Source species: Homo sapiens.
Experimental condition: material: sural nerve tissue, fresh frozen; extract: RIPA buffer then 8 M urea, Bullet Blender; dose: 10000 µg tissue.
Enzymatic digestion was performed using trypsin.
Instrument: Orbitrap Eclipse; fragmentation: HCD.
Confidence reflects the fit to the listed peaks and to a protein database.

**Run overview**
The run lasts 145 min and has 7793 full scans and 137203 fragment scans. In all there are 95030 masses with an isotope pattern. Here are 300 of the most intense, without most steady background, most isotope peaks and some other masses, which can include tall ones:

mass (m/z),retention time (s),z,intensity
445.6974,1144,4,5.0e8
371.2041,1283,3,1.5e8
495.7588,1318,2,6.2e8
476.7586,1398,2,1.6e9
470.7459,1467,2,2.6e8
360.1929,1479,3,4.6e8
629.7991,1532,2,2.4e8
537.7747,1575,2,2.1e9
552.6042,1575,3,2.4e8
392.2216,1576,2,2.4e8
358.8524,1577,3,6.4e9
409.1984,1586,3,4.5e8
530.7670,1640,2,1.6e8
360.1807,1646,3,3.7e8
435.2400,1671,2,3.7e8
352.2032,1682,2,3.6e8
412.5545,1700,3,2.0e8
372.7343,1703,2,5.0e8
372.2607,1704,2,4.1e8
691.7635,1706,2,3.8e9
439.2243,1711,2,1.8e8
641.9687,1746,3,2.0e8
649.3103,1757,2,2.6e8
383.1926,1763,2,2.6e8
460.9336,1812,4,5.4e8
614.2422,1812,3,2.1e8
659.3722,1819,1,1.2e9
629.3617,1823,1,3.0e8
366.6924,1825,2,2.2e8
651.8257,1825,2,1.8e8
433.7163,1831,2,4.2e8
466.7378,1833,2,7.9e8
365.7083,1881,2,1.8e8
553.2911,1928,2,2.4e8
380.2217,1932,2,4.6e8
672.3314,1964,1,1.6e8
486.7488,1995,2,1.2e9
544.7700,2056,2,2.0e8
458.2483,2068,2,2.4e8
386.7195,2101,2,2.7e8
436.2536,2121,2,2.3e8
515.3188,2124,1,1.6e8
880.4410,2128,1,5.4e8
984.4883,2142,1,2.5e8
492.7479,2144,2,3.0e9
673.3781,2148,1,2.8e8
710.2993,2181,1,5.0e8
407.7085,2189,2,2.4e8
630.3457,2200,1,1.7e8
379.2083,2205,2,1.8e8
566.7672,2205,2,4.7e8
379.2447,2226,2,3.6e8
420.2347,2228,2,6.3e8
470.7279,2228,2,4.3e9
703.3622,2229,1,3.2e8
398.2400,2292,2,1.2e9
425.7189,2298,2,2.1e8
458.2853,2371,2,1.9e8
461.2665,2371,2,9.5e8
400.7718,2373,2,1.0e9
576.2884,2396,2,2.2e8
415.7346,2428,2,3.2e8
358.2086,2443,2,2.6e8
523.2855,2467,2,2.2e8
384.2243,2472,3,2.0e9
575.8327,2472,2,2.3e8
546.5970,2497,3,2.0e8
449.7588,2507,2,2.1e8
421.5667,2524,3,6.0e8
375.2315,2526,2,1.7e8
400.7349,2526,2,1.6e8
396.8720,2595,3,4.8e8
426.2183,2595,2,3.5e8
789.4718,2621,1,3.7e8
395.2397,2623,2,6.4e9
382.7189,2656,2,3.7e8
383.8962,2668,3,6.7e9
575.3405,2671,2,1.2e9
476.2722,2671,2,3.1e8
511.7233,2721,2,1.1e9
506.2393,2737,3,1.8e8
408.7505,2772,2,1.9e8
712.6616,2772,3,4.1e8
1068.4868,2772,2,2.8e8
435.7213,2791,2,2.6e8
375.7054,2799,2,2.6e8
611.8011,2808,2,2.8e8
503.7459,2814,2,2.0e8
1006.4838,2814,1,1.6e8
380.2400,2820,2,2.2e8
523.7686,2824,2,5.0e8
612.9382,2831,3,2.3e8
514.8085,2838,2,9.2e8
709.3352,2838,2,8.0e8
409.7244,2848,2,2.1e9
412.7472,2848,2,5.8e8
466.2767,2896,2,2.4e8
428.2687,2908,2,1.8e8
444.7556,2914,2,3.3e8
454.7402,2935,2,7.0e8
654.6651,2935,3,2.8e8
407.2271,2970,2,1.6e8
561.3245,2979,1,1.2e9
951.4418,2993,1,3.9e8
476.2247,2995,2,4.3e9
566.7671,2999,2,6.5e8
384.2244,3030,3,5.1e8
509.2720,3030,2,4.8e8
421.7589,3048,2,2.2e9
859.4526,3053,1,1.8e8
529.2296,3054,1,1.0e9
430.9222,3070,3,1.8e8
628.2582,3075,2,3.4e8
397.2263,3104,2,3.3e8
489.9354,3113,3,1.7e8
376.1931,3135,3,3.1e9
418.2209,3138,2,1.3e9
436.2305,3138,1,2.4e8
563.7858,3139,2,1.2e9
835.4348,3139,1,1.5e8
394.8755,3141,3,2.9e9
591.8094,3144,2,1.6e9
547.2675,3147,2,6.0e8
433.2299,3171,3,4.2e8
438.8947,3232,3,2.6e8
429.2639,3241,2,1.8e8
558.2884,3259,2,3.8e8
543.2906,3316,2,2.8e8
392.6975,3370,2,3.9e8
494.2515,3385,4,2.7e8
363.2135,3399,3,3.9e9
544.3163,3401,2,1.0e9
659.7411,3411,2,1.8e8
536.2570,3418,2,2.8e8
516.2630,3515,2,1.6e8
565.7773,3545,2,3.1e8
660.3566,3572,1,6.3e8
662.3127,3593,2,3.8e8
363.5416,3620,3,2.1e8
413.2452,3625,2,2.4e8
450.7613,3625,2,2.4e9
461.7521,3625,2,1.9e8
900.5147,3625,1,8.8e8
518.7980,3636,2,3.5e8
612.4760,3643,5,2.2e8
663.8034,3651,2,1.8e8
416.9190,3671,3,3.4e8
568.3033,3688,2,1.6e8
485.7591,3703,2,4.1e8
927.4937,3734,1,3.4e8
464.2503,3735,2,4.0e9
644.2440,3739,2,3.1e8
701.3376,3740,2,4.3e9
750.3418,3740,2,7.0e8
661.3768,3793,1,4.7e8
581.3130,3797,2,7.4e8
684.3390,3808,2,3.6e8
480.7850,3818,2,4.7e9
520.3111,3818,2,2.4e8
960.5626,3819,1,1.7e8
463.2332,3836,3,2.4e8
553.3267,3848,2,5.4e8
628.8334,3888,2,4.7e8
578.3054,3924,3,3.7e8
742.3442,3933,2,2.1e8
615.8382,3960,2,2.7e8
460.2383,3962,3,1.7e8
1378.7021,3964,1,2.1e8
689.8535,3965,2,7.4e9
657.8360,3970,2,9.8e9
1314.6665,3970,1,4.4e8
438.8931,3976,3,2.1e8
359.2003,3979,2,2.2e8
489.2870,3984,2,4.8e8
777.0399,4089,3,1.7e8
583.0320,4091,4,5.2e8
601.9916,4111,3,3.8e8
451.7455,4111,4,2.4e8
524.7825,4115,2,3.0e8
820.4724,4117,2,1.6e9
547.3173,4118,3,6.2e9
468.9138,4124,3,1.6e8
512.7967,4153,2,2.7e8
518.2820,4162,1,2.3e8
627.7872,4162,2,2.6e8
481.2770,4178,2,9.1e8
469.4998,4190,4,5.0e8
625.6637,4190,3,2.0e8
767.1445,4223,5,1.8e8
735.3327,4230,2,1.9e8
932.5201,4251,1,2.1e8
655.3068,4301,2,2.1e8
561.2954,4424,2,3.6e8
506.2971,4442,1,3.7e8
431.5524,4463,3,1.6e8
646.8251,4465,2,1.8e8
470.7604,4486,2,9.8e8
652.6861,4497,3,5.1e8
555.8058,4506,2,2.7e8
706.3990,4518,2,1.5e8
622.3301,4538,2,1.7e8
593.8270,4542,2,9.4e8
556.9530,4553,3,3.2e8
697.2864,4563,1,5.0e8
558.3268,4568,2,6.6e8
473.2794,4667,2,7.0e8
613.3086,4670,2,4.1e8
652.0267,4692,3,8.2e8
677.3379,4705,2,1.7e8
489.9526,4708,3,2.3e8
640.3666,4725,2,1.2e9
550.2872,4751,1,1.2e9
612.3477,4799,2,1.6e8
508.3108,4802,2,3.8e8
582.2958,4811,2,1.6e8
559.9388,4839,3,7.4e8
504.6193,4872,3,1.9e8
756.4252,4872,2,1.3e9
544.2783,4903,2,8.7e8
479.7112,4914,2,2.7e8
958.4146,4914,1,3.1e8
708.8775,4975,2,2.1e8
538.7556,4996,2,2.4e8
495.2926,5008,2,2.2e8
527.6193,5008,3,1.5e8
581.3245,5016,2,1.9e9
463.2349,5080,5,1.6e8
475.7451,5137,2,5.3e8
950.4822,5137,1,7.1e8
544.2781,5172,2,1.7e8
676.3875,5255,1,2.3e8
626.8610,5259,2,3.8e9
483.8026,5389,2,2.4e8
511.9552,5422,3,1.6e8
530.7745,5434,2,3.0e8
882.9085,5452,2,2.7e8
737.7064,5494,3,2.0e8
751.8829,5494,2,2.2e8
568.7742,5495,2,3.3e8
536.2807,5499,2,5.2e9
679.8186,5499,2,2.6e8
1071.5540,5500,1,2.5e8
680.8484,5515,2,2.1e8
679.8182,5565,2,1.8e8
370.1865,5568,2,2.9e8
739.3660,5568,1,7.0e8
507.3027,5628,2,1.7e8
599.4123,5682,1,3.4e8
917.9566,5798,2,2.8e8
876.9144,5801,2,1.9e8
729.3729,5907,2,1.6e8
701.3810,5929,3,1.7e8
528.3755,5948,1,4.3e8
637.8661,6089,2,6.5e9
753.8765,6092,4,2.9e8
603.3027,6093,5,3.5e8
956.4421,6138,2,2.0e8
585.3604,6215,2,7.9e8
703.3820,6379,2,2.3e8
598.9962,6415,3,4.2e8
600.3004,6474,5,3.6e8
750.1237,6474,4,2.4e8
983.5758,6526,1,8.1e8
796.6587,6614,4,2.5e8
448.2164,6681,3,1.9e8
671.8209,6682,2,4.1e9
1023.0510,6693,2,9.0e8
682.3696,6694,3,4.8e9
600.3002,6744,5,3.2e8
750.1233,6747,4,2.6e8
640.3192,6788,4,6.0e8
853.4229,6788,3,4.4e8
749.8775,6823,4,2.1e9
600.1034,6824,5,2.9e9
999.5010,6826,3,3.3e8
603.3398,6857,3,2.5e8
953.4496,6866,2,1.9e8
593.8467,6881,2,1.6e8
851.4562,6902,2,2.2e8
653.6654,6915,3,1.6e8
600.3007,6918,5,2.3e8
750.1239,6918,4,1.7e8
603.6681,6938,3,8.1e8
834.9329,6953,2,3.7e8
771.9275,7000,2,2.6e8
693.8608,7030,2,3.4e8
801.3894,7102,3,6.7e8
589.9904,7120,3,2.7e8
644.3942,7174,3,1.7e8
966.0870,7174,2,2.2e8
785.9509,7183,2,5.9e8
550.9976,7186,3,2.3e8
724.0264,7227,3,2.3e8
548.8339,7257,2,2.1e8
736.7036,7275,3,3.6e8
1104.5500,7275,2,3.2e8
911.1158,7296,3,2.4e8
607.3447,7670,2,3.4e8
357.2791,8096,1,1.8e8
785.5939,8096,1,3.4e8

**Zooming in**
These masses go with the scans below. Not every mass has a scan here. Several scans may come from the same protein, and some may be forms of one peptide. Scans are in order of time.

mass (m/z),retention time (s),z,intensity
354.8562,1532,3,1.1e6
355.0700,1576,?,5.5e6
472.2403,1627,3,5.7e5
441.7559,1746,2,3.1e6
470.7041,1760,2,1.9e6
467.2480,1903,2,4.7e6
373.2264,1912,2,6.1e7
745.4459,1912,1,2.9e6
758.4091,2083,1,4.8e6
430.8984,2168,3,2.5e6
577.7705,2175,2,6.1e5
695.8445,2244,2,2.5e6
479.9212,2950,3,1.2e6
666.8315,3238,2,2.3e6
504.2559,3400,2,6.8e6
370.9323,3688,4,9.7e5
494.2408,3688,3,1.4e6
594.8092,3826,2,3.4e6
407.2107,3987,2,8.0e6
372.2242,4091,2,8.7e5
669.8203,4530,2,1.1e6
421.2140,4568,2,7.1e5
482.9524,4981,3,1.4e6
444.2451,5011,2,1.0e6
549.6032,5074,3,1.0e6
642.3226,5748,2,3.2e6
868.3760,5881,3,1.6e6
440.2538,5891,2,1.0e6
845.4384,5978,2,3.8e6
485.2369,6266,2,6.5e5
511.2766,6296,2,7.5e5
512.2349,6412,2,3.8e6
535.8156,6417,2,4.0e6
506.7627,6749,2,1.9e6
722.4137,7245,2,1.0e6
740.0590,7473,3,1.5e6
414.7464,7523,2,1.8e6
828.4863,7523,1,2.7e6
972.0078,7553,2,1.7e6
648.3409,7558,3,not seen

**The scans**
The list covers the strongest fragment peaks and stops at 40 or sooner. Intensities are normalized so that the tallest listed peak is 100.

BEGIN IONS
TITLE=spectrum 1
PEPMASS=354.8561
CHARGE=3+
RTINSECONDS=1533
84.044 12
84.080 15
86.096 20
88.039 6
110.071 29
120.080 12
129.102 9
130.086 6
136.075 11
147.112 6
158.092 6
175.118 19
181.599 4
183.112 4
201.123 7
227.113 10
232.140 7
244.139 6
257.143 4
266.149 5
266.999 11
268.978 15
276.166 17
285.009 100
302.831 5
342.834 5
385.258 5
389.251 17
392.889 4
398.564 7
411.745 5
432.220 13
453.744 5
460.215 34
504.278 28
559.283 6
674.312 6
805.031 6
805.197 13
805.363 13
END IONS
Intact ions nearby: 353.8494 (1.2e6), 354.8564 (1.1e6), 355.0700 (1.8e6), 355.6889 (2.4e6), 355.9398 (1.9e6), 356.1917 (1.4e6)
Ranking:
- SRSEVDLTR: 0.99
From: GMP reductase 2 (GMPR2, Q9P2T1)
Interpreted peaks: 460.215: b4+ | 504.278: y4+ | 86.096: immonium L/I | 175.118: y1+ | 276.166: y2+ | 389.251: y3+ | 432.220: a4+ | 84.044: immonium E-H2O | 227.113: b2-NH3+ | 674.312: b6+ | 559.283: b5+ | 158.092: y1-NH3+ | 244.139: b2+ | 88.039: immonium D

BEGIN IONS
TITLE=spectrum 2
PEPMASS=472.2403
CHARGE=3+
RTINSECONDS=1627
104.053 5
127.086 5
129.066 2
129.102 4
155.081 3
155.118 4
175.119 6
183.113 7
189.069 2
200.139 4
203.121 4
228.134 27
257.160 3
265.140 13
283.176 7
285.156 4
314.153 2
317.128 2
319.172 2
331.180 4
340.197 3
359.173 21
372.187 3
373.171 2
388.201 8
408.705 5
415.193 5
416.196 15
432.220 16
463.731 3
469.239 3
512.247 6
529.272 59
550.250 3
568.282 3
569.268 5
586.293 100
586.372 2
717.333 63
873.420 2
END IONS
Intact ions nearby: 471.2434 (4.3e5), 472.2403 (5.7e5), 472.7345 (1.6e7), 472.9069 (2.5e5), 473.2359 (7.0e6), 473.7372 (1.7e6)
Ranking: unassigned

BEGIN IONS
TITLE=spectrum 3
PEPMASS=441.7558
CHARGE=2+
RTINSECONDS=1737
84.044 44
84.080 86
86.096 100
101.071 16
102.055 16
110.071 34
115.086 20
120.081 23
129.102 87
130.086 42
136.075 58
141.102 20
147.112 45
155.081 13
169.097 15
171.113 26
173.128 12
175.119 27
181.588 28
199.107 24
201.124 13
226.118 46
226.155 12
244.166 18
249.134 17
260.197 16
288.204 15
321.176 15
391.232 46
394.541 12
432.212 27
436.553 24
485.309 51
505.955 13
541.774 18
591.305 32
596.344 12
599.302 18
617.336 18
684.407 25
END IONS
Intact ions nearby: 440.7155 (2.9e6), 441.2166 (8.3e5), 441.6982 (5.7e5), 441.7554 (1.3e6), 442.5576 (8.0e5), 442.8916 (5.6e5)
Ranking:
- TPAQPQLK: 0.99
From: Angiopoietin-related protein 7 (ANGPTL7, O43827)
Interpreted peaks: 86.096: immonium L/I | 129.102: y1-H2O+ | 84.080: immonium K-NH3 | 485.309: y4+ | 391.232: y7++ | 147.112: y1+ | 84.044: immonium Q-NH3 | 130.086: y1-NH3+ | 171.113: a2+ | 684.407: y6+ | 199.107: b2+ | 101.071: immonium Q | 260.197: y2+ | 596.344: y5-NH3+

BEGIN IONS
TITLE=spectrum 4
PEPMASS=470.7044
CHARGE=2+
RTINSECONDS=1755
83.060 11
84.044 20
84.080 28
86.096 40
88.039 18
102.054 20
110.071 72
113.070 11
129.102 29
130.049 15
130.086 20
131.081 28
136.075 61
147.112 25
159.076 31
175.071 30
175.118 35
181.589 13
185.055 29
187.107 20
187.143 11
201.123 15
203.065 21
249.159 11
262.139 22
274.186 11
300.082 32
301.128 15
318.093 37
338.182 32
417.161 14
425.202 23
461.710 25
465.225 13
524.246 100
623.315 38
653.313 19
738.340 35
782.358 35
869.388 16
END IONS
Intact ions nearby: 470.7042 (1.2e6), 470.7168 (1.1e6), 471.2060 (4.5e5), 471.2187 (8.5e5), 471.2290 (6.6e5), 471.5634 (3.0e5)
Ranking:
- DSDVGEYR: 0.99
From: HLA class II histocompatibility antigen, DR beta 3 chain (HLA-DRB3, P79483) (or a close relative)
Interpreted peaks: 524.246: y4+ | 136.075: immonium Y | 623.315: y5+ | 318.093: b3+ | 738.340: y6+ | 175.118: y1+ | 338.182: y2+ | 300.082: b3-H2O+ | 175.071: a2+ | 185.055: b2-H2O+ | 203.065: b2+ | 84.044: immonium E-H2O | 102.054: immonium E | 88.039: a1+ | 417.161: b4+

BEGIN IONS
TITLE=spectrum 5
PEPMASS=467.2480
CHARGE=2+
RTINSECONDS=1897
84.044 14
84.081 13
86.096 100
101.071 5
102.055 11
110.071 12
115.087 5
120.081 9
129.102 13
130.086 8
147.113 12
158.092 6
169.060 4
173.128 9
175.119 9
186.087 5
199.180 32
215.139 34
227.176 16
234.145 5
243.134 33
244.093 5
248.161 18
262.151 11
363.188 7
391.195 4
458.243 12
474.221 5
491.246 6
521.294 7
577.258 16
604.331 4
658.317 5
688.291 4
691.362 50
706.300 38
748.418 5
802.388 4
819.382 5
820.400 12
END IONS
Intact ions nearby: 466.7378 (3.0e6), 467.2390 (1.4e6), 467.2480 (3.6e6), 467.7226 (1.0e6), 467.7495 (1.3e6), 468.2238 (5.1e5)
Ranking:
- LESLQDTK: 0.99
From: Apolipoprotein B-100 (APOB, P04114)
Interpreted peaks: 86.096: immonium L/I | 691.362: y6+ | 215.139: a2+ | 243.134: b2+ | 248.161: y2+ | 84.044: immonium E-H2O | 84.081: immonium K-NH3 | 129.102: y1-H2O+ | 147.113: y1+ | 458.243: p-H2O++ | 820.400: y7+ | 102.055: immonium E | 130.086: y1-NH3+ | 363.188: y3+ | 491.246: y4+ | 101.071: immonium Q | 244.093: int. QD | 474.221: y4-NH3+ | 802.388: y7-H2O+ | 604.331: y5+

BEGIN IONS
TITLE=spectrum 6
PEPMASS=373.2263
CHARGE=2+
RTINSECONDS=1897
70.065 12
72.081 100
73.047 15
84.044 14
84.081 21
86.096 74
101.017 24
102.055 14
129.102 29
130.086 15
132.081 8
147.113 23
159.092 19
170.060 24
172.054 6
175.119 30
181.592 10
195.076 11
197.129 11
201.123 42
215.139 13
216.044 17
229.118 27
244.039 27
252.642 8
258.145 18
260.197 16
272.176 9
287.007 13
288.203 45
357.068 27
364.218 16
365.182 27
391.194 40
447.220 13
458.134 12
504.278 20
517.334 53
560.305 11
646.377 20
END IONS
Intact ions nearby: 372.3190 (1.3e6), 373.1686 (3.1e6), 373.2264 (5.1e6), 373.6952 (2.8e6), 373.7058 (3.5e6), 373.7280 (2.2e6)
Ranking:
- VETGVLK: 0.90
From: Elongation factor 1-alpha 1 (EEF1A1, P68104) (or a close relative)
Interpreted peaks: 72.081: immonium V | 86.096: immonium L/I | 517.334: y5+ | 201.123: a2+ | 129.102: y1-H2O+ | 229.118: b2+ | 147.113: y1+ | 84.081: immonium K-NH3 | 646.377: y6+ | 258.145: int. TGV | 364.218: p-H2O++ | 260.197: y2+ | 130.086: y1-NH3+ | 84.044: immonium E-H2O | 102.055: immonium E

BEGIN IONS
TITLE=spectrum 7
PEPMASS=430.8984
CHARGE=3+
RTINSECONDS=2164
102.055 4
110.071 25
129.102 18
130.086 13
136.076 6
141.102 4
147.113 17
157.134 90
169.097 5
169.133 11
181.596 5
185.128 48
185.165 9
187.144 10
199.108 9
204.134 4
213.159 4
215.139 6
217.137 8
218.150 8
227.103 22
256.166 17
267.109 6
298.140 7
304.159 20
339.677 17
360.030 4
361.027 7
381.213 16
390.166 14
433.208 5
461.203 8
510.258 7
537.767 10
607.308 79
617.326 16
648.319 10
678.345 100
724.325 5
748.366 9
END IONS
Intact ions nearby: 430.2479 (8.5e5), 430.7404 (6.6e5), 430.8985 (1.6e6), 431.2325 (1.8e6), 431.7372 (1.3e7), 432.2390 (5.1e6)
Ranking:
- HESGLEAHVALK: 0.60
From: Apolipoprotein B-100 (APOB, P04114), if the peptide is right
Interpreted peaks: 110.071: immonium H | 129.102: y1-H2O+ | 147.113: y1+ | 130.086: y1-NH3+ | 267.109: b2+ | 724.325: b7+ | 102.055: immonium E

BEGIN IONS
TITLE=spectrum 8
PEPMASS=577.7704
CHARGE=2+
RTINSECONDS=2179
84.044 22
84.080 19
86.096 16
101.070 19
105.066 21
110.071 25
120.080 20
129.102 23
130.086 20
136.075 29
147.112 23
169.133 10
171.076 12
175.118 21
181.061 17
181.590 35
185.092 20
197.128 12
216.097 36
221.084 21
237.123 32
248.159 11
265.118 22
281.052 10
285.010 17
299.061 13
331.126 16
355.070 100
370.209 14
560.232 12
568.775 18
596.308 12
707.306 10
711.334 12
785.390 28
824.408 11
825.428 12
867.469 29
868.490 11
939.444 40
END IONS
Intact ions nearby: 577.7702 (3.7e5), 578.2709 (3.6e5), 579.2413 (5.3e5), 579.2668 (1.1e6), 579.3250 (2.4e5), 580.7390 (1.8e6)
Ranking:
- SQDLDAYNTK: 0.99
From: Apolipoprotein B-100 (APOB, P04114)
Interpreted peaks: 939.444: y8+ | 216.097: b2+ | 136.075: immonium Y | 147.112: y1+ | 129.102: y1-H2O+ | 84.044: immonium Q-NH3 | 130.086: y1-NH3+ | 84.080: immonium K-NH3 | 101.070: immonium Q | 568.775: p-H2O++ | 86.096: immonium L/I | 331.126: b3+ | 711.334: y6+ | 596.308: y5+ | 248.159: y2+ | 824.408: y7+

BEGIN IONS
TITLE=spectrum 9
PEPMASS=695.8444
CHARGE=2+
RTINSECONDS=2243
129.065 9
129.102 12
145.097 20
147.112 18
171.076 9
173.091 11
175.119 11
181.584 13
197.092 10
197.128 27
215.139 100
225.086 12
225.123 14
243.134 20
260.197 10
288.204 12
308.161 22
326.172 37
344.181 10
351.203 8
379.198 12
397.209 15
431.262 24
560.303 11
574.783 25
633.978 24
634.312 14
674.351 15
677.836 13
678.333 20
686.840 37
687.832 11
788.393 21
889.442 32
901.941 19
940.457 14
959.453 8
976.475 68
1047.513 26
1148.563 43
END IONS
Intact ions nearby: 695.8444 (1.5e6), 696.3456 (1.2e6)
Ranking:
- EITASTNNEGNLK: 0.99
From: Apolipoprotein B-100 (APOB, P04114)
Interpreted peaks: 215.139: a2+ | 976.475: y9+ | 1148.563: y11+ | 686.840: p-H2O++ | 326.172: b3-H2O+ | 889.442: y8+ | 1047.513: y10+ | 574.783: y11++ | 431.262: y4+ | 788.393: y7+ | 243.134: b2+ | 145.097: int. TA-CO | 147.112: y1+ | 397.209: b4-H2O+ | 674.351: y6+ | 225.123: b2-H2O+ | 129.102: y1-H2O+ | 173.091: int. TA | 560.303: y5+ | 344.181: b3+ | 260.197: y2+ | 959.453: y9-NH3+

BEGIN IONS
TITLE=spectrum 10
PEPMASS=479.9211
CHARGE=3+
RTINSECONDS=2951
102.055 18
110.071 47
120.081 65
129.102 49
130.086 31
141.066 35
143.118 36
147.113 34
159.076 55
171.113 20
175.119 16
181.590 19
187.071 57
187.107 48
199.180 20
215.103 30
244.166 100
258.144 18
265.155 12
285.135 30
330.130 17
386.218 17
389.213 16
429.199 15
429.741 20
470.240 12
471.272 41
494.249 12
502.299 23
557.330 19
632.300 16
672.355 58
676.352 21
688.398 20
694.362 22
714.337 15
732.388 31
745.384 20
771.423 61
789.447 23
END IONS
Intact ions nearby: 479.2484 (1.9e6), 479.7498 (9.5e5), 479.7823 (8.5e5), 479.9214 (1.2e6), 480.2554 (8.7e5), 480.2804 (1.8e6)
Ranking:
- FHESGLEAHVALK: 0.30
From: Apolipoprotein B-100 (APOB, P04114), if the peptide is right
Interpreted peaks: 120.081: immonium F | 129.102: y1-H2O+ | 110.071: immonium H | 147.113: y1+ | 130.086: y1-NH3+ | 285.135: b2+ | 102.055: immonium E

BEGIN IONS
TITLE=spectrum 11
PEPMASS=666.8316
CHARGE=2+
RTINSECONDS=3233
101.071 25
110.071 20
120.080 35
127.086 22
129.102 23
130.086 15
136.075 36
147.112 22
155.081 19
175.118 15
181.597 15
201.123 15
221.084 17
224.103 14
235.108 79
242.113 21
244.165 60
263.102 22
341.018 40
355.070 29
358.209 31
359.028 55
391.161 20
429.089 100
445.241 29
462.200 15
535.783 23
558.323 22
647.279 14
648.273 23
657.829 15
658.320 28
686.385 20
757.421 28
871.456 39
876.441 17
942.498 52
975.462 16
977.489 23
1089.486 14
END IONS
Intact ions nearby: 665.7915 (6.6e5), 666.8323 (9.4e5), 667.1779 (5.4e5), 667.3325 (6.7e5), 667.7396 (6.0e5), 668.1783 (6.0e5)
Ranking:
- DFQANAQLSNPK: 0.99
From: Apolipoprotein B-100 (APOB, P04114)
Interpreted peaks: 235.108: a2+ | 244.165: y2+ | 942.498: y9+ | 871.456: y8+ | 120.080: immonium F | 358.209: y3+ | 445.241: y4+ | 658.320: p-NH3++ | 757.421: y7+ | 101.071: immonium Q | 535.783: y10++ | 129.102: y1-H2O+ | 558.323: y5+ | 263.102: b2+ | 147.112: y1+ | 391.161: b3+ | 686.385: y6+ | 975.462: b9+ | 130.086: y1-NH3+ | 201.123: int. LS | 657.829: p-H2O++ | 462.200: b4+ | 1089.486: b10+ | 647.279: b6+

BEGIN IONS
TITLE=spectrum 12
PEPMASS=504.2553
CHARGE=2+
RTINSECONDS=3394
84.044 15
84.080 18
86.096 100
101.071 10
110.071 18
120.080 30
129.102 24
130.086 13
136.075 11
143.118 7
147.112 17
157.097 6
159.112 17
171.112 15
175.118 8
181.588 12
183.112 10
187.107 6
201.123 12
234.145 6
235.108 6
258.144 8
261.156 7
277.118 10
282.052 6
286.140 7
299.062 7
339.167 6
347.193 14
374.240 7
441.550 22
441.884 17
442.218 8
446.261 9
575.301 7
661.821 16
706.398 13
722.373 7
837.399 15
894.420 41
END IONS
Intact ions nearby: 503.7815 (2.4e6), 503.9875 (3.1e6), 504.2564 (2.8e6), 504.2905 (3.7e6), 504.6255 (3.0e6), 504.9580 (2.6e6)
Ranking:
- IGDFEVAEK: 0.99
From: Apolipoprotein B-100 (APOB, P04114)
Interpreted peaks: 86.096: immonium L/I | 894.420: y8+ | 120.080: immonium F | 129.102: y1-H2O+ | 84.080: immonium K-NH3 | 147.112: y1+ | 837.399: y7+ | 171.112: b2+ | 84.044: immonium E-H2O | 347.193: y3+ | 130.086: y1-NH3+ | 277.118: int. FE | 446.261: y4+ | 258.144: a3+ | 722.373: y6+ | 143.118: a2+ | 575.301: y5+ | 286.140: b3+

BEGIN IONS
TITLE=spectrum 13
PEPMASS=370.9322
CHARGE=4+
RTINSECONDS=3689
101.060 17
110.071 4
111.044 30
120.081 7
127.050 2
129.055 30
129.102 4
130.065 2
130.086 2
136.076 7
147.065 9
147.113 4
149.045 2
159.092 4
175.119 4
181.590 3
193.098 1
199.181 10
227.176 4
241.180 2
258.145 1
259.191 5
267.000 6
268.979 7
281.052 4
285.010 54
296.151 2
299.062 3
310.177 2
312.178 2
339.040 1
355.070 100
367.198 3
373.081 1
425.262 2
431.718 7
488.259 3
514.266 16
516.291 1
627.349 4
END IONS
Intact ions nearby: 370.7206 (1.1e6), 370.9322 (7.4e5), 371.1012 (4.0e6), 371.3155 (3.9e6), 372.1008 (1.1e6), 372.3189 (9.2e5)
Ranking:
- GDFWLGNEHIHR: 0.90
From: Angiopoietin-related protein 7 (ANGPTL7, O43827)
Interpreted peaks: 120.081: immonium F | 431.718: y7++ | 175.119: y1+ | 159.092: immonium W | 110.071: immonium H | 488.259: y8++ | 312.178: y2+ | 425.262: y3+

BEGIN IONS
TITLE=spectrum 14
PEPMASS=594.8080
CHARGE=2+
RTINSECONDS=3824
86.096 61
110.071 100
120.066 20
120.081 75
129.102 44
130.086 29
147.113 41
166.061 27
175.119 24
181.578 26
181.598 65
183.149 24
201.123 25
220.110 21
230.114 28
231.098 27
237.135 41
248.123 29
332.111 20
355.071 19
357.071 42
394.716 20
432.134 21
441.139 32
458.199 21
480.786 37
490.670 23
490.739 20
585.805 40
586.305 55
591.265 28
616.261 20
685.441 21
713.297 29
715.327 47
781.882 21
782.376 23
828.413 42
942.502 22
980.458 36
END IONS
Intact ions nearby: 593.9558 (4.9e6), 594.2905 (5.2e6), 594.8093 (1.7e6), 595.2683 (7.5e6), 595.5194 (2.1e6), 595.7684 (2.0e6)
Ranking:
- DKDQEVLLQT: 0.99
From: Apolipoprotein B-100 (APOB, P04114)
Interpreted peaks: 86.096: immonium L/I | 586.305: p-H2O++ isotope | 715.327: b6+ | 828.413: b7+ | 585.805: p-H2O++ | 248.123: y2+ | 230.114: y2-H2O+ | 231.098: y2-NH3+ | 616.261: b5+ | 120.066: y1+

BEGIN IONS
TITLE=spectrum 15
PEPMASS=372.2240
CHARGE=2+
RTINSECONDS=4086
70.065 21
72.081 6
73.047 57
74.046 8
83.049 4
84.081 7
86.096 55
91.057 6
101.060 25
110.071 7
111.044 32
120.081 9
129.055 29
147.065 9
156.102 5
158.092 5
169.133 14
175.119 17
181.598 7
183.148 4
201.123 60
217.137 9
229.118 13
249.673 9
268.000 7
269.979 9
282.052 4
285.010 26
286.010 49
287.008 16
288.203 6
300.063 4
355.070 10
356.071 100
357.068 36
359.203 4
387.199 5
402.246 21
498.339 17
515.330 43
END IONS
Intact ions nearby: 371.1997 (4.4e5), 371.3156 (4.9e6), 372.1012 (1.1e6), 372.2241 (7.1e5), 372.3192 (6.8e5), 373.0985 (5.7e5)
Ranking:
- DILGGIR: 0.55
From: GMP reductase 2 (GMPR2, Q9P2T1) (or a close relative), if the peptide is right
Interpreted peaks: 201.123: a2+ | 86.096: immonium L/I | 515.330: y5+ | 402.246: y4+ | 175.119: y1+ | 229.118: b2+ | 288.203: y2+ | 158.092: y1-NH3+

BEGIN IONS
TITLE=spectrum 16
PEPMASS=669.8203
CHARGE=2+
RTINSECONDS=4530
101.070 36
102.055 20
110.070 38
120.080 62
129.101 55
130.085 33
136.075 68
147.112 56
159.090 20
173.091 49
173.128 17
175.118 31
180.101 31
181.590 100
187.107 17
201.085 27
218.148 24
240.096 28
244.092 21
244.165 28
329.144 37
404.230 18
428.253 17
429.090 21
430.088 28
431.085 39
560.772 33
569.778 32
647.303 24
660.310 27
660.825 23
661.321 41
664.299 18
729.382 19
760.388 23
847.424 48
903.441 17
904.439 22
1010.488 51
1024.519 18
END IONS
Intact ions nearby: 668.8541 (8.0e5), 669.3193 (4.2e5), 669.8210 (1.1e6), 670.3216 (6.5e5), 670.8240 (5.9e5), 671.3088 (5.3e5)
Ranking:
- AEQYSIQDWAK: 0.99
From: Apolipoprotein B-100 (APOB, P04114)
Interpreted peaks: 136.075: immonium Y | 147.112: y1+ | 129.101: y1-H2O+ | 1010.488: y8+ | 173.091: a2+ | 847.424: y7+ | 329.144: b3+ | 101.070: immonium Q | 130.085: y1-NH3+ | 560.772: y9-H2O++ | 569.778: y9++ | 201.085: b2+ | 218.148: y2+ | 647.303: y5+ | 760.388: y6+ | 244.092: int. QD | 159.090: immonium W | 102.055: immonium E | 404.230: y3+

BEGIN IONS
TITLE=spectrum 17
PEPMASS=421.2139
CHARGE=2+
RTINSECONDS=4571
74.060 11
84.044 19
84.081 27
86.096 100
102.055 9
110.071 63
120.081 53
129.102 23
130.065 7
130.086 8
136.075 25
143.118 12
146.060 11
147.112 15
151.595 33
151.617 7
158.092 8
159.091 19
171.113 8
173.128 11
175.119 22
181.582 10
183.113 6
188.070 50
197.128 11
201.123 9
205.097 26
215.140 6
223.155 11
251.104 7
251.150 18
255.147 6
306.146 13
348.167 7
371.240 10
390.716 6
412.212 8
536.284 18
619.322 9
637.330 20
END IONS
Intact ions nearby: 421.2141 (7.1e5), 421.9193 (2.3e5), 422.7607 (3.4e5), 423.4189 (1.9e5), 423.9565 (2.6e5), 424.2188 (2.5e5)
Ranking:
- HLDGITW: 0.80
From: Angiopoietin-related protein 7 (ANGPTL7, O43827), if the peptide is right
Interpreted peaks: 86.096: immonium L/I | 110.071: immonium H | 205.097: y1+ | 637.330: b6+ | 159.091: immonium W | 251.150: b2+ | 536.284: b5+ | 306.146: y2+ | 143.118: int. GI-CO | 223.155: a2+ | 74.060: immonium T | 197.128: int. IT-H2O | 619.322: b6-H2O+ | 171.113: int. GI | 412.212: p-H2O++ | 348.167: b3-H2O+ | 215.140: int. IT

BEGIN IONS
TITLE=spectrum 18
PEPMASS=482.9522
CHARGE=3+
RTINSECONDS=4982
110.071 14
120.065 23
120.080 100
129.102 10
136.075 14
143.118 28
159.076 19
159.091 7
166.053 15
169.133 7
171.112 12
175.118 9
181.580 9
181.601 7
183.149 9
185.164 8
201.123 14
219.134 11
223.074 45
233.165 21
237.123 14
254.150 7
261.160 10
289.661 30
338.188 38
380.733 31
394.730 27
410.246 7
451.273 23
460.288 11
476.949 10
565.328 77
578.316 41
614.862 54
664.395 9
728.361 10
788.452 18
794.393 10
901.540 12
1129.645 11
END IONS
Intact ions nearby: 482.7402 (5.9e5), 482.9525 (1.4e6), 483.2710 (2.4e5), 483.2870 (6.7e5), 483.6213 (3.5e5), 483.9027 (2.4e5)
Ranking:
- RVHANPLLIDVVT: 0.99
From: Apolipoprotein B-100 (APOB, P04114)
Interpreted peaks: 120.080: b2-NH3++ | 565.328: b10++ | 614.862: b11++ | 578.316: b5+ | 338.188: b6++ | 289.661: b5++ | 394.730: b7++ | 451.273: b8++ | 120.065: y1+ | 788.452: b7+ | 110.071: immonium H | 201.123: y2-H2O+ | 901.540: b8+ | 1129.645: b10+ | 219.134: y2+ | 476.949: p-H2O+++ | 664.395: b12++

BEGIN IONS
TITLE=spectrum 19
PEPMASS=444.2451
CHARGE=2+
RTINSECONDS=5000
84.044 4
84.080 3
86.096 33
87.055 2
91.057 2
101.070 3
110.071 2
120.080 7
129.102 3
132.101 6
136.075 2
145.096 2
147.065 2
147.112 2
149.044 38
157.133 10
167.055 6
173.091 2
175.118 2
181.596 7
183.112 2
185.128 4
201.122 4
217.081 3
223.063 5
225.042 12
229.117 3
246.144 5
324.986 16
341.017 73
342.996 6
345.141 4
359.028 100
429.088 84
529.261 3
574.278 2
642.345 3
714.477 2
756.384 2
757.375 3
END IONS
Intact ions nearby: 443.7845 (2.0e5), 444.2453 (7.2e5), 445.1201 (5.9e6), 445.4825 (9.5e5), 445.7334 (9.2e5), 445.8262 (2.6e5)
Ranking:
- ALSEQINI: 0.55
From: Cytoplasmic dynein 1 intermediate chain 2 (DYNC1I2, Q13409), if the peptide is right
Interpreted peaks: 86.096: immonium L/I | 157.133: a2+ | 132.101: y1+ | 246.144: y2+ | 84.044: immonium E-H2O | 185.128: b2+ | 101.070: immonium Q | 229.117: y2-NH3+ | 529.261: b5+ | 642.345: b6+ | 87.055: immonium N | 756.384: b7+

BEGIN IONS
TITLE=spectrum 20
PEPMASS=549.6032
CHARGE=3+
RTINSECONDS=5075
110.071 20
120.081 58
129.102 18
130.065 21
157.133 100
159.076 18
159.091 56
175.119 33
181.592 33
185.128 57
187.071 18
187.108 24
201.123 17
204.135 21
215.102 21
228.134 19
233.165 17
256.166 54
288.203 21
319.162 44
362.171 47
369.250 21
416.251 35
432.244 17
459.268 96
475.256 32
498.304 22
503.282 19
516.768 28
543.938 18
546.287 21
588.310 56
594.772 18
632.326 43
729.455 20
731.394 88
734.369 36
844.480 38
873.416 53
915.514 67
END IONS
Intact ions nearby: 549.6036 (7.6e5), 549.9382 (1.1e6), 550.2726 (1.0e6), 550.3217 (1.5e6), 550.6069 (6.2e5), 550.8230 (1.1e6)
Ranking:
- LRVEMEDWEGNLR: 0.99
From: Angiopoietin-related protein 7 (ANGPTL7, O43827)
Interpreted peaks: 459.268: y4+ | 588.310: y5+ | 159.091: immonium W | 873.416: b7+ | 175.119: y1+ | 498.304: b4+ | 288.203: y2+ | 594.772: b9++

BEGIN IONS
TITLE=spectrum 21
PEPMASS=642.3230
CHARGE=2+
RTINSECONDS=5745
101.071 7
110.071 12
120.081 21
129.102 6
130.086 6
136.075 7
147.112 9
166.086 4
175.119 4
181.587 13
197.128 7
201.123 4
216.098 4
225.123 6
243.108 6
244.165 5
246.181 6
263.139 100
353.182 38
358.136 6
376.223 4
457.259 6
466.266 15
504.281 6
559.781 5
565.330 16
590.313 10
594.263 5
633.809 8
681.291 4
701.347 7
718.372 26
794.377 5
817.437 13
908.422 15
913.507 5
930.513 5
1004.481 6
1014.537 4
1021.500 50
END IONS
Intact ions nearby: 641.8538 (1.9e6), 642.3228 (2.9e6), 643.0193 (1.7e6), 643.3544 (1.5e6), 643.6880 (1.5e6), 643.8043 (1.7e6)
Ranking:
- NQDVHSINLPF: 0.99
From: Apolipoprotein B-100 (APOB, P04114)
Interpreted peaks: 263.139: y2+ | 1021.500: b9+ | 120.081: immonium F | 908.422: b8+ | 110.071: immonium H | 633.809: p-NH3++ | 101.071: immonium Q | 243.108: b2+ | 358.136: b3+ | 1004.481: b9-NH3+ | 594.263: b5+ | 559.781: b10++ | 794.377: b7+ | 681.291: b6+ | 166.086: y1+ | 376.223: y3+ | 201.123: int. SI

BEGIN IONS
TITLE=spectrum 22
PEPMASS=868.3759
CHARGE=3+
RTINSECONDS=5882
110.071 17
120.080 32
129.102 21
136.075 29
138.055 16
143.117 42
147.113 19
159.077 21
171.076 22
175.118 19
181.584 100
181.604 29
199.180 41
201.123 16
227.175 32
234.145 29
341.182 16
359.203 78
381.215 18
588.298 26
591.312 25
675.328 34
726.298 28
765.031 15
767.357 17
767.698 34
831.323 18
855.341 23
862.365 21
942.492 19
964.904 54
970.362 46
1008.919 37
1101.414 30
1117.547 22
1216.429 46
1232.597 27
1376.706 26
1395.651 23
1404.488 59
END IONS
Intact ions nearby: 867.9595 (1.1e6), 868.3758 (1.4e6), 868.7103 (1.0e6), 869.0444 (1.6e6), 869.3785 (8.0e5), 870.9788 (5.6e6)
Ranking:
- GISTSAASPAVGTVGMDMDEDDDFSK: 0.90
From: Apolipoprotein B-100 (APOB, P04114)
Interpreted peaks: 1404.488: y12+ | 964.904: y18++ | 1216.429: y10+ | 970.362: y8+ | 143.117: a2+ | 675.328: b8+ | 120.080: immonium F | 1101.414: y9+ | 234.145: y2+ | 726.298: y6+ | 588.298: b7+ | 855.341: y7+ | 862.365: p-H2O+++ | 129.102: y1-H2O+ | 159.077: int. SA | 147.113: y1+ | 942.492: b11+ | 381.215: y3+ | 831.323: y15++ | 341.182: b4-H2O+ | 201.123: int. IS

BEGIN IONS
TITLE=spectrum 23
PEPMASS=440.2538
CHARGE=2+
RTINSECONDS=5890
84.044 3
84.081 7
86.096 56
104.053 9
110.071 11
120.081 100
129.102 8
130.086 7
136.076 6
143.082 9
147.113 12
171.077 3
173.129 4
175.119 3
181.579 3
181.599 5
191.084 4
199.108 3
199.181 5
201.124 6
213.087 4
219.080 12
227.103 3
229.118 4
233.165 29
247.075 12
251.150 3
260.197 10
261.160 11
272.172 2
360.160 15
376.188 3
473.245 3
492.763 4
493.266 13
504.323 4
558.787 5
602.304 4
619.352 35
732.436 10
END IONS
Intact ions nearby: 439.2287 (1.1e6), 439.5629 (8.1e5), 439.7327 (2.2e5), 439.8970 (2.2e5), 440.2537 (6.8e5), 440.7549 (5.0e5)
Ranking:
- FLDMLIK: 0.98
From: Apolipoprotein B-100 (APOB, P04114)
Interpreted peaks: 120.081: immonium F | 86.096: immonium L/I | 619.352: y5+ | 233.165: a2+ | 360.160: int. LDM | 247.075: int. DM | 147.113: y1+ | 219.080: int. DM-CO | 261.160: b2+ | 260.197: y2+ | 732.436: y6+ | 104.053: immonium M | 129.102: y1-H2O+ | 130.086: y1-NH3+ | 84.081: immonium K-NH3 | 201.124: int. LD-CO | 602.304: b5-H2O+ | 229.118: int. LD | 504.323: y4+ | 376.188: b3+ | 473.245: int. LDML

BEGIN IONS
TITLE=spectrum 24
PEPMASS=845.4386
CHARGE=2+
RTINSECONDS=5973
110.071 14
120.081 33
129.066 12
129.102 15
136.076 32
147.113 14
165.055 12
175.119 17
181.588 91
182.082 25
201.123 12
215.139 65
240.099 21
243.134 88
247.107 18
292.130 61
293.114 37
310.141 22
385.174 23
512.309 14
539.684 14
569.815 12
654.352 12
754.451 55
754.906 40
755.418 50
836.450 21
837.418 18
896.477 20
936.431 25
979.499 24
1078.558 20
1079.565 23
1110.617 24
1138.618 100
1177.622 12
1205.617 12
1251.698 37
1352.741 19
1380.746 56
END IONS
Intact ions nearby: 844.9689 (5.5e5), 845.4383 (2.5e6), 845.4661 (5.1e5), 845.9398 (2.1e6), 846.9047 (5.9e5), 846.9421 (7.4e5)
Ranking:
- LELELRPTGEIEQY: 0.99
From: Apolipoprotein B-100 (APOB, P04114)
Interpreted peaks: 1138.618: b10+ | 243.134: b2+ | 215.139: a2+ | 292.130: y2-H2O+ | 1380.746: b12+ | 754.451: b6+ | 754.906: b13++ | 1251.698: b11+ | 293.114: y2-NH3+ | 136.076: immonium Y | 936.431: y8+ | 182.082: y1+ | 1110.617: a10+ | 385.174: int. PTGE | 310.141: y2+ | 1352.741: a12+ | 1205.617: y10+ | 569.815: b10++

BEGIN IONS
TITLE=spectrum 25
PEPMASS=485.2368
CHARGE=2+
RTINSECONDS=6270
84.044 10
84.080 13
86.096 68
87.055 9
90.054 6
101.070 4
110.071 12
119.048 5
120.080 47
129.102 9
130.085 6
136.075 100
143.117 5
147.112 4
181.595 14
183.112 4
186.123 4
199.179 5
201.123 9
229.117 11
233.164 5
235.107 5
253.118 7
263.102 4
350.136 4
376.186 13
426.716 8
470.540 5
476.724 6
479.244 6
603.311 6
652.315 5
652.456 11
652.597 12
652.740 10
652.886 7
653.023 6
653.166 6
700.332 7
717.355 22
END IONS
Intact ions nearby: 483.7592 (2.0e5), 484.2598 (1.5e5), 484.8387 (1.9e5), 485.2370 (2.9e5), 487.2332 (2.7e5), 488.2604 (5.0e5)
Ranking:
- IDFLNNYA: 0.98
From: Apolipoprotein B-100 (APOB, P04114)
Interpreted peaks: 136.075: immonium Y | 86.096: immonium L/I | 120.080: immonium F | 717.355: b6+ | 376.186: b3+ | 229.117: b2+ | 87.055: immonium N | 201.123: a2+ | 253.118: y2+ | 700.332: b6-NH3+ | 90.054: y1+ | 476.724: p-NH3++ | 603.311: b5+ | 235.107: y2-H2O+ | 263.102: int. DF | 350.136: y3-NH3+

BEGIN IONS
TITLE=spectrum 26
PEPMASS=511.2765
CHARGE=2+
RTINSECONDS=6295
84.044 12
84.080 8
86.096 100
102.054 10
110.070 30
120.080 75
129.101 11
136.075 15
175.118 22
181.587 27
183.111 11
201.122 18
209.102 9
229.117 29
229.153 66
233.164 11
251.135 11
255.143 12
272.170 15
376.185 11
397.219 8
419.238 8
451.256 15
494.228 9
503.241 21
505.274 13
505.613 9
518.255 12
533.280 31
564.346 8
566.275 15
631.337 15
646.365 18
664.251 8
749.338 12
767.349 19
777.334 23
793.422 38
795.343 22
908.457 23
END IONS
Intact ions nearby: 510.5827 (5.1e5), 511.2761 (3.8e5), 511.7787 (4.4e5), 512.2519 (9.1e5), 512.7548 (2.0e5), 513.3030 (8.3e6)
Ranking:
- IDFLNFPR: 0.99
From: Apolipoprotein B-100 (APOB, P04114)
Interpreted peaks: 86.096: immonium L/I | 120.080: immonium F | 533.280: y4+ | 229.117: b2+ | 908.457: y7+ | 175.118: y1+ | 646.365: y5+ | 201.122: a2+ | 272.170: y2+ | 255.143: y2-NH3+ | 376.185: b3+ | 419.238: y3+ | 397.219: y6++

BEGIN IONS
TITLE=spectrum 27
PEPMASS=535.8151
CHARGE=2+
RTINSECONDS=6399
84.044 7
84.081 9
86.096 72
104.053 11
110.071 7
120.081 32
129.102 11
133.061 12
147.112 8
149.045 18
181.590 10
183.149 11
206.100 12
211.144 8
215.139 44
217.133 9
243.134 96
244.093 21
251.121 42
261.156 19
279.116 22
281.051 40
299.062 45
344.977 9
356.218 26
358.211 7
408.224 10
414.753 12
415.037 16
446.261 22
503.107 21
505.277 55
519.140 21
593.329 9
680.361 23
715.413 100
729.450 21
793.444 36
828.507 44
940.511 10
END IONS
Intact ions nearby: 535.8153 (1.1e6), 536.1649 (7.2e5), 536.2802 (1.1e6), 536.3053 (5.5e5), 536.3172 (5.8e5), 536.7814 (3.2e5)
Ranking:
- IEIPLPFGGK: 0.99
From: Apolipoprotein B-100 (APOB, P04114)
Interpreted peaks: 715.413: y7+ | 243.134: b2+ | 86.096: immonium L/I | 505.277: y5+ | 215.139: a2+ | 120.081: immonium F | 356.218: b3+ | 261.156: y3+ | 414.753: y8++ | 183.149: int. IP-CO | 129.102: y1-H2O+ | 408.224: y4+ | 940.511: y9-NH3+ | 84.081: immonium K-NH3 | 147.112: y1+ | 211.144: int. IP | 358.211: y7++ | 84.044: immonium E-H2O
Probably mixed in: MFLSFPTTK [z=2] - 279.116: b2+ | 446.261: y4+ | 593.329: y5+ | 680.361: y6+ | 793.444: y7+

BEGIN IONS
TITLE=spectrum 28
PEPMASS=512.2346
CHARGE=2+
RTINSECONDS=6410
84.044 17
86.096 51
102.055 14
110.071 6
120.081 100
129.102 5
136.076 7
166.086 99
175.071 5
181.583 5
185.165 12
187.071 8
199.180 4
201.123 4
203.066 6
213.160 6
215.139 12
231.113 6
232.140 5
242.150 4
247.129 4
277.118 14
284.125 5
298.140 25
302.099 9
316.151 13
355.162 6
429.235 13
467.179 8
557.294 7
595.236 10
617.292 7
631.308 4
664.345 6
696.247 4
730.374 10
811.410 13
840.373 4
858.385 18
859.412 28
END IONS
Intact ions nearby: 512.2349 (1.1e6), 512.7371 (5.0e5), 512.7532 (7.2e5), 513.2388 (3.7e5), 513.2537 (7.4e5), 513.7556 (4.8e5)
Ranking:
- DSLLQDGEF: 0.99
From: Profilin-1 (PFN1, P07737)
Interpreted peaks: 120.081: immonium F | 166.086: y1+ | 86.096: immonium L/I | 298.140: b3-H2O+ | 858.385: b8+ | 84.044: immonium E-H2O | 102.055: immonium E | 277.118: y2-H2O+ | 429.235: b4+ | 316.151: b3+ | 595.236: y5+ | 302.099: int. DGE | 467.179: y4+ | 187.071: int. GE | 557.294: b5+ | 203.066: b2+ | 175.071: a2+ | 201.123: int. SL | 242.150: int. LQ | 840.373: b8-H2O+

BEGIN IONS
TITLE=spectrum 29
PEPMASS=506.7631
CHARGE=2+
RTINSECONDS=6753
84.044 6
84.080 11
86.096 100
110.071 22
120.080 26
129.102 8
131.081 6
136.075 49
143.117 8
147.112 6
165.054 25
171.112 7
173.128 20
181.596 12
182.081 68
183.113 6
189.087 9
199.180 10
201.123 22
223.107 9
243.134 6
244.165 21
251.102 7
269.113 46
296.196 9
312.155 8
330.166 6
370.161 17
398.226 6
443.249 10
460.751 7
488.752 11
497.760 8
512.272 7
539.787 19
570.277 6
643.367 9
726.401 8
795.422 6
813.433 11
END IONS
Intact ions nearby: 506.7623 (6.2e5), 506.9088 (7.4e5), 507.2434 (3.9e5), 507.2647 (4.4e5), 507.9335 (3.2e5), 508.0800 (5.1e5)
Ranking:
- LSLESLTSY: 0.99
From: Apolipoprotein B-100 (APOB, P04114)
Interpreted peaks: 86.096: immonium L/I | 182.081: y1+ | 136.075: immonium Y | 269.113: y2+ | 201.123: b2+ | 173.128: a2+ | 370.161: y3+ | 813.433: b8-H2O+ | 443.249: b4+ | 296.196: b3-H2O+ | 189.087: int. TS | 643.367: b6+ | 312.155: int. SLE-H2O | 726.401: b7-H2O+ | 497.760: p-H2O++ | 251.102: y2-H2O+ | 512.272: b5-H2O+ | 84.044: immonium E-H2O | 243.134: int. LE | 183.113: b2-H2O+ | 330.166: int. SLE | 570.277: y5+

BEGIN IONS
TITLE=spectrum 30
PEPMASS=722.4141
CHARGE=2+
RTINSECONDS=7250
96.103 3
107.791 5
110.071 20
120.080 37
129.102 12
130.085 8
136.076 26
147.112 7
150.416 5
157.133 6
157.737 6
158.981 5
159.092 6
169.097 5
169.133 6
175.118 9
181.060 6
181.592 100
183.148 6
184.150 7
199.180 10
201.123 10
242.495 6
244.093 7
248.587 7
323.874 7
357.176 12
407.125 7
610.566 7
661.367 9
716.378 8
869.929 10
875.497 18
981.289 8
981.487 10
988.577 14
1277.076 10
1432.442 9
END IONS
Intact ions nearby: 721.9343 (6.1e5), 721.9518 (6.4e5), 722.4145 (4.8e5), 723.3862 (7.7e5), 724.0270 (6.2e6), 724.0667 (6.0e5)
Ranking:
- QDLVITLPFELR: 0.99
From: Apolipoprotein B-100 (APOB, P04114)
Interpreted peaks: 120.080: immonium F | 875.497: y7+ | 988.577: y8+ | 357.176: b3+ | 175.118: y1+ | 661.367: y5+ | 244.093: b2+

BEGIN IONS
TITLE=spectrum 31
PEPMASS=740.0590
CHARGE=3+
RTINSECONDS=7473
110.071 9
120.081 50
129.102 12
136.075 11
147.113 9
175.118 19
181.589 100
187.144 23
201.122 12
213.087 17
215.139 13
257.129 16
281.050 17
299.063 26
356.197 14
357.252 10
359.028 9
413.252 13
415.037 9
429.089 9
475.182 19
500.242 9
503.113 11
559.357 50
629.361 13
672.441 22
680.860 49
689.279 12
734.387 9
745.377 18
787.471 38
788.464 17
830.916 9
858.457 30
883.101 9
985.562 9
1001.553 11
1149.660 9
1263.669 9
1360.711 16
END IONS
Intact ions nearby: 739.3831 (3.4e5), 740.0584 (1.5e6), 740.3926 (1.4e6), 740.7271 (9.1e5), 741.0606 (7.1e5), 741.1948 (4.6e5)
Ranking:
- TLSSEVQIPDFDVDLGTILR: 0.90
From: Apolipoprotein B-100 (APOB, P04114)
Interpreted peaks: 559.357: y5+ | 120.081: immonium F | 680.860: y12++ | 787.471: y7+ | 858.457: b8+ | 187.144: a2+ | 672.441: y6+ | 475.182: int. PDFD | 175.118: y1+ | 745.377: b7+ | 213.087: int. PD | 1360.711: y12+ | 215.139: b2+ | 201.122: int. LS | 689.279: int. PDFDVD | 1263.669: y11+ | 734.387: p-NH3+++

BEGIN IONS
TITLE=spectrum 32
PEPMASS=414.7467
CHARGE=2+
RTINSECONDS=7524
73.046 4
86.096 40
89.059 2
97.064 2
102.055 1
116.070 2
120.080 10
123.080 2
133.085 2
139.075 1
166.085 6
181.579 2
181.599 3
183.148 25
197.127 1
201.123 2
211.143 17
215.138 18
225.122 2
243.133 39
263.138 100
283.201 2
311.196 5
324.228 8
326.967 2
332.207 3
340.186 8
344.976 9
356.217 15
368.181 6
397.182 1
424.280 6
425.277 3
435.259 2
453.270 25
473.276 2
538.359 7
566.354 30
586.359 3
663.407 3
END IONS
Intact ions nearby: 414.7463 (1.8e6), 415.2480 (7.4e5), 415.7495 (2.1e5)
Compared with scan 27, the neutral mass is about 242.14 Da lighter. Shared peaks include scan 27's b2+ and b3+. Moved by the same mass: that scan's y4+ to 166.085 (y1+ here), y5+ to 263.138 (y2+ here), y7+ to 473.276 (y4+ here).
Ranking:
- IEIPLPF: 0.95
From: Apolipoprotein B-100 (APOB, P04114)
Interpreted peaks: 263.138: y2+ | 86.096: immonium L/I | 243.133: b2+ | 566.354: b5+ | 183.148: int. IP-CO | 453.270: b4+ | 215.138: a2+ | 211.143: int. IP | 356.217: b3+ | 120.080: immonium F | 324.228: int. IPL | 340.186: int. EIP | 538.359: a5+ | 166.085: y1+ | 586.359: y5+ | 425.277: a4+ | 663.407: b6+ | 473.276: y4+ | 435.259: b4-H2O+ | 225.122: b2-H2O+ | 102.055: immonium E

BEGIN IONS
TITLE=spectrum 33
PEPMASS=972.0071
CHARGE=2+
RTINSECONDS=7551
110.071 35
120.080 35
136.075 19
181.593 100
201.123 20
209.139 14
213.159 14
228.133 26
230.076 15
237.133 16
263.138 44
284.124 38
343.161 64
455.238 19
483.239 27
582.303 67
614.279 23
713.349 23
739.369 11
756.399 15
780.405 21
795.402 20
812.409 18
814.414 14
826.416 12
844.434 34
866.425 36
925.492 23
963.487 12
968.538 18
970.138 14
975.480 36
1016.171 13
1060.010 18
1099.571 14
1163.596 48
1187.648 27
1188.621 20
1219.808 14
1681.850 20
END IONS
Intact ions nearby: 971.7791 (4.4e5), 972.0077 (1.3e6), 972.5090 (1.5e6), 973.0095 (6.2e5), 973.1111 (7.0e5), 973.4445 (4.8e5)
Ranking:
- LNDLNSVLVMPTFHVPF: 0.90
From: Apolipoprotein B-100 (APOB, P04114)
Interpreted peaks: 582.303: int. PTFHV | 343.161: b3+ | 263.138: y2+ | 975.480: y8+ | 110.071: immonium H | 120.080: immonium F | 844.434: y7+ | 228.133: b2+ | 968.538: b9+ | 756.399: b7+ | 1099.571: b10+ | 963.487: p-NH3++ | 826.416: y7-H2O+ | 739.369: b7-NH3+

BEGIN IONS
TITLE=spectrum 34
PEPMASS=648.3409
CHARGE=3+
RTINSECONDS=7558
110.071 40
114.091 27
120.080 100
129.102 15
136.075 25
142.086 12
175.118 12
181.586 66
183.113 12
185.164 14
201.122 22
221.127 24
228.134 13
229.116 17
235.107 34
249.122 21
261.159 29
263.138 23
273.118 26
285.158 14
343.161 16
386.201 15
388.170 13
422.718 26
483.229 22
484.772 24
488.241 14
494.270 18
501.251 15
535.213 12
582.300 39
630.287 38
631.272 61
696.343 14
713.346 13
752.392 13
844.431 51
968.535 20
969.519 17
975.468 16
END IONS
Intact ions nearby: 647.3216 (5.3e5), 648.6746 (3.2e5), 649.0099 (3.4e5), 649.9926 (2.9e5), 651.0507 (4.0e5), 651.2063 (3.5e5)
The same neutral mass as scan 33, at another charge and at about the same time. The peaks in common include scan 33's b2+, b3+, b9+, y2+, y7+ and y8+.
Ranking:
- LNDLNSVLVMPTFHVPF: 0.85
From: Apolipoprotein B-100 (APOB, P04114)
Interpreted peaks: 120.080: immonium F | 844.431: y7+ | 110.071: immonium H | 582.300: int. PTFHV | 422.718: y7++ | 263.138: y2+ | 968.535: b9+ | 975.468: y8+ | 343.161: b3+ | 488.241: y8++ | 228.134: b2+

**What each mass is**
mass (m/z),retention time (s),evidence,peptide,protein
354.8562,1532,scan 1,SRSEVDLTR,GMPR2
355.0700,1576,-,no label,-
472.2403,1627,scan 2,no label,-
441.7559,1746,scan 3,TPAQPQLK,ANGPTL7
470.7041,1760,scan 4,DSDVGEYR,HLA-DRB3 (or a close relative)
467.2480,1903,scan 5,LESLQDTK,APOB
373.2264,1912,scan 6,VETGVLK,EEF1A1 (or a close relative)
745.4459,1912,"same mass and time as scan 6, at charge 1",VETGVLK,EEF1A1 (or a close relative)
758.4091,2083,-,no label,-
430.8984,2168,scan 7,HESGLEAHVALK (uncertain),"APOB, if the peptide is right"
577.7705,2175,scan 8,SQDLDAYNTK,APOB
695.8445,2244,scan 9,EITASTNNEGNLK,APOB
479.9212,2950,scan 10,FHESGLEAHVALK (only a guess),"APOB, if the peptide is right"
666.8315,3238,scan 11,DFQANAQLSNPK,APOB
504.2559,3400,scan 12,IGDFEVAEK,APOB
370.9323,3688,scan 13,GDFWLGNEHIHR,ANGPTL7
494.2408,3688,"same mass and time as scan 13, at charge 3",GDFWLGNEHIHR,ANGPTL7
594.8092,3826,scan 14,DKDQEVLLQT,APOB
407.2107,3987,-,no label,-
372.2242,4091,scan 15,DILGGIR (uncertain),"GMPR2 (or a close relative), if the peptide is right"
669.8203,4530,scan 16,AEQYSIQDWAK,APOB
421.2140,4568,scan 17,HLDGITW (uncertain),"ANGPTL7, if the peptide is right"
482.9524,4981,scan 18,RVHANPLLIDVVT,APOB
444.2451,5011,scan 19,ALSEQINI (uncertain),"DYNC1I2, if the peptide is right"
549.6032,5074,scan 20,LRVEMEDWEGNLR,ANGPTL7
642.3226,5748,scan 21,NQDVHSINLPF,APOB
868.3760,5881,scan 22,GISTSAASPAVGTVGMDMDEDDDFSK,APOB
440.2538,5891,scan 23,FLDMLIK,APOB
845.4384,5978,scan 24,LELELRPTGEIEQY,APOB
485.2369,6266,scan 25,IDFLNNYA,APOB
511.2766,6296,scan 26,IDFLNFPR,APOB
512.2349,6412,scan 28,DSLLQDGEF,PFN1
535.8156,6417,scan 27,IEIPLPFGGK,APOB
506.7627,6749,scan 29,LSLESLTSY,APOB
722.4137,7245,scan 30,QDLVITLPFELR,APOB
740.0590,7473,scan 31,TLSSEVQIPDFDVDLGTILR,APOB
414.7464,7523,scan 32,IEIPLPF,APOB
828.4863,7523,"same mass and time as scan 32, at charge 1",IEIPLPF,APOB
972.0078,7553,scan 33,LNDLNSVLVMPTFHVPF,APOB
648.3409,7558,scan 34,LNDLNSVLVMPTFHVPF,APOB

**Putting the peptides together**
- Scans 3, 13 and 20: 3 peptides of Angiopoietin-related protein 7 (ANGPTL7, O43827). These scans cover residues 34-41, 200-211 and 219-231 of its 346 residues. Scan 17 may belong here too.
- Scans 5, 8, 9, 11, 12, 14, 16, 18, 21, 22, 23, 24, 25, 26, 27, 29, 30, 31, 32, 33 and 34: 20 peptides of Apolipoprotein B-100 (APOB, P04114). These scans cover residues 400-412, 538-547, 1001-1014, 1059-1078, 1296-1305, 1993-2002, 2063-2073, 2325-2333, 2419-2425, 2481-2488, 2565-2575, 2807-2818, 3045-3057, 3068-3075, 3481-3489, 3737-3753, 3996-4021, 4194-4201 and 4247-4258 of its 4563 residues. Scans 7 and 10 may belong here too.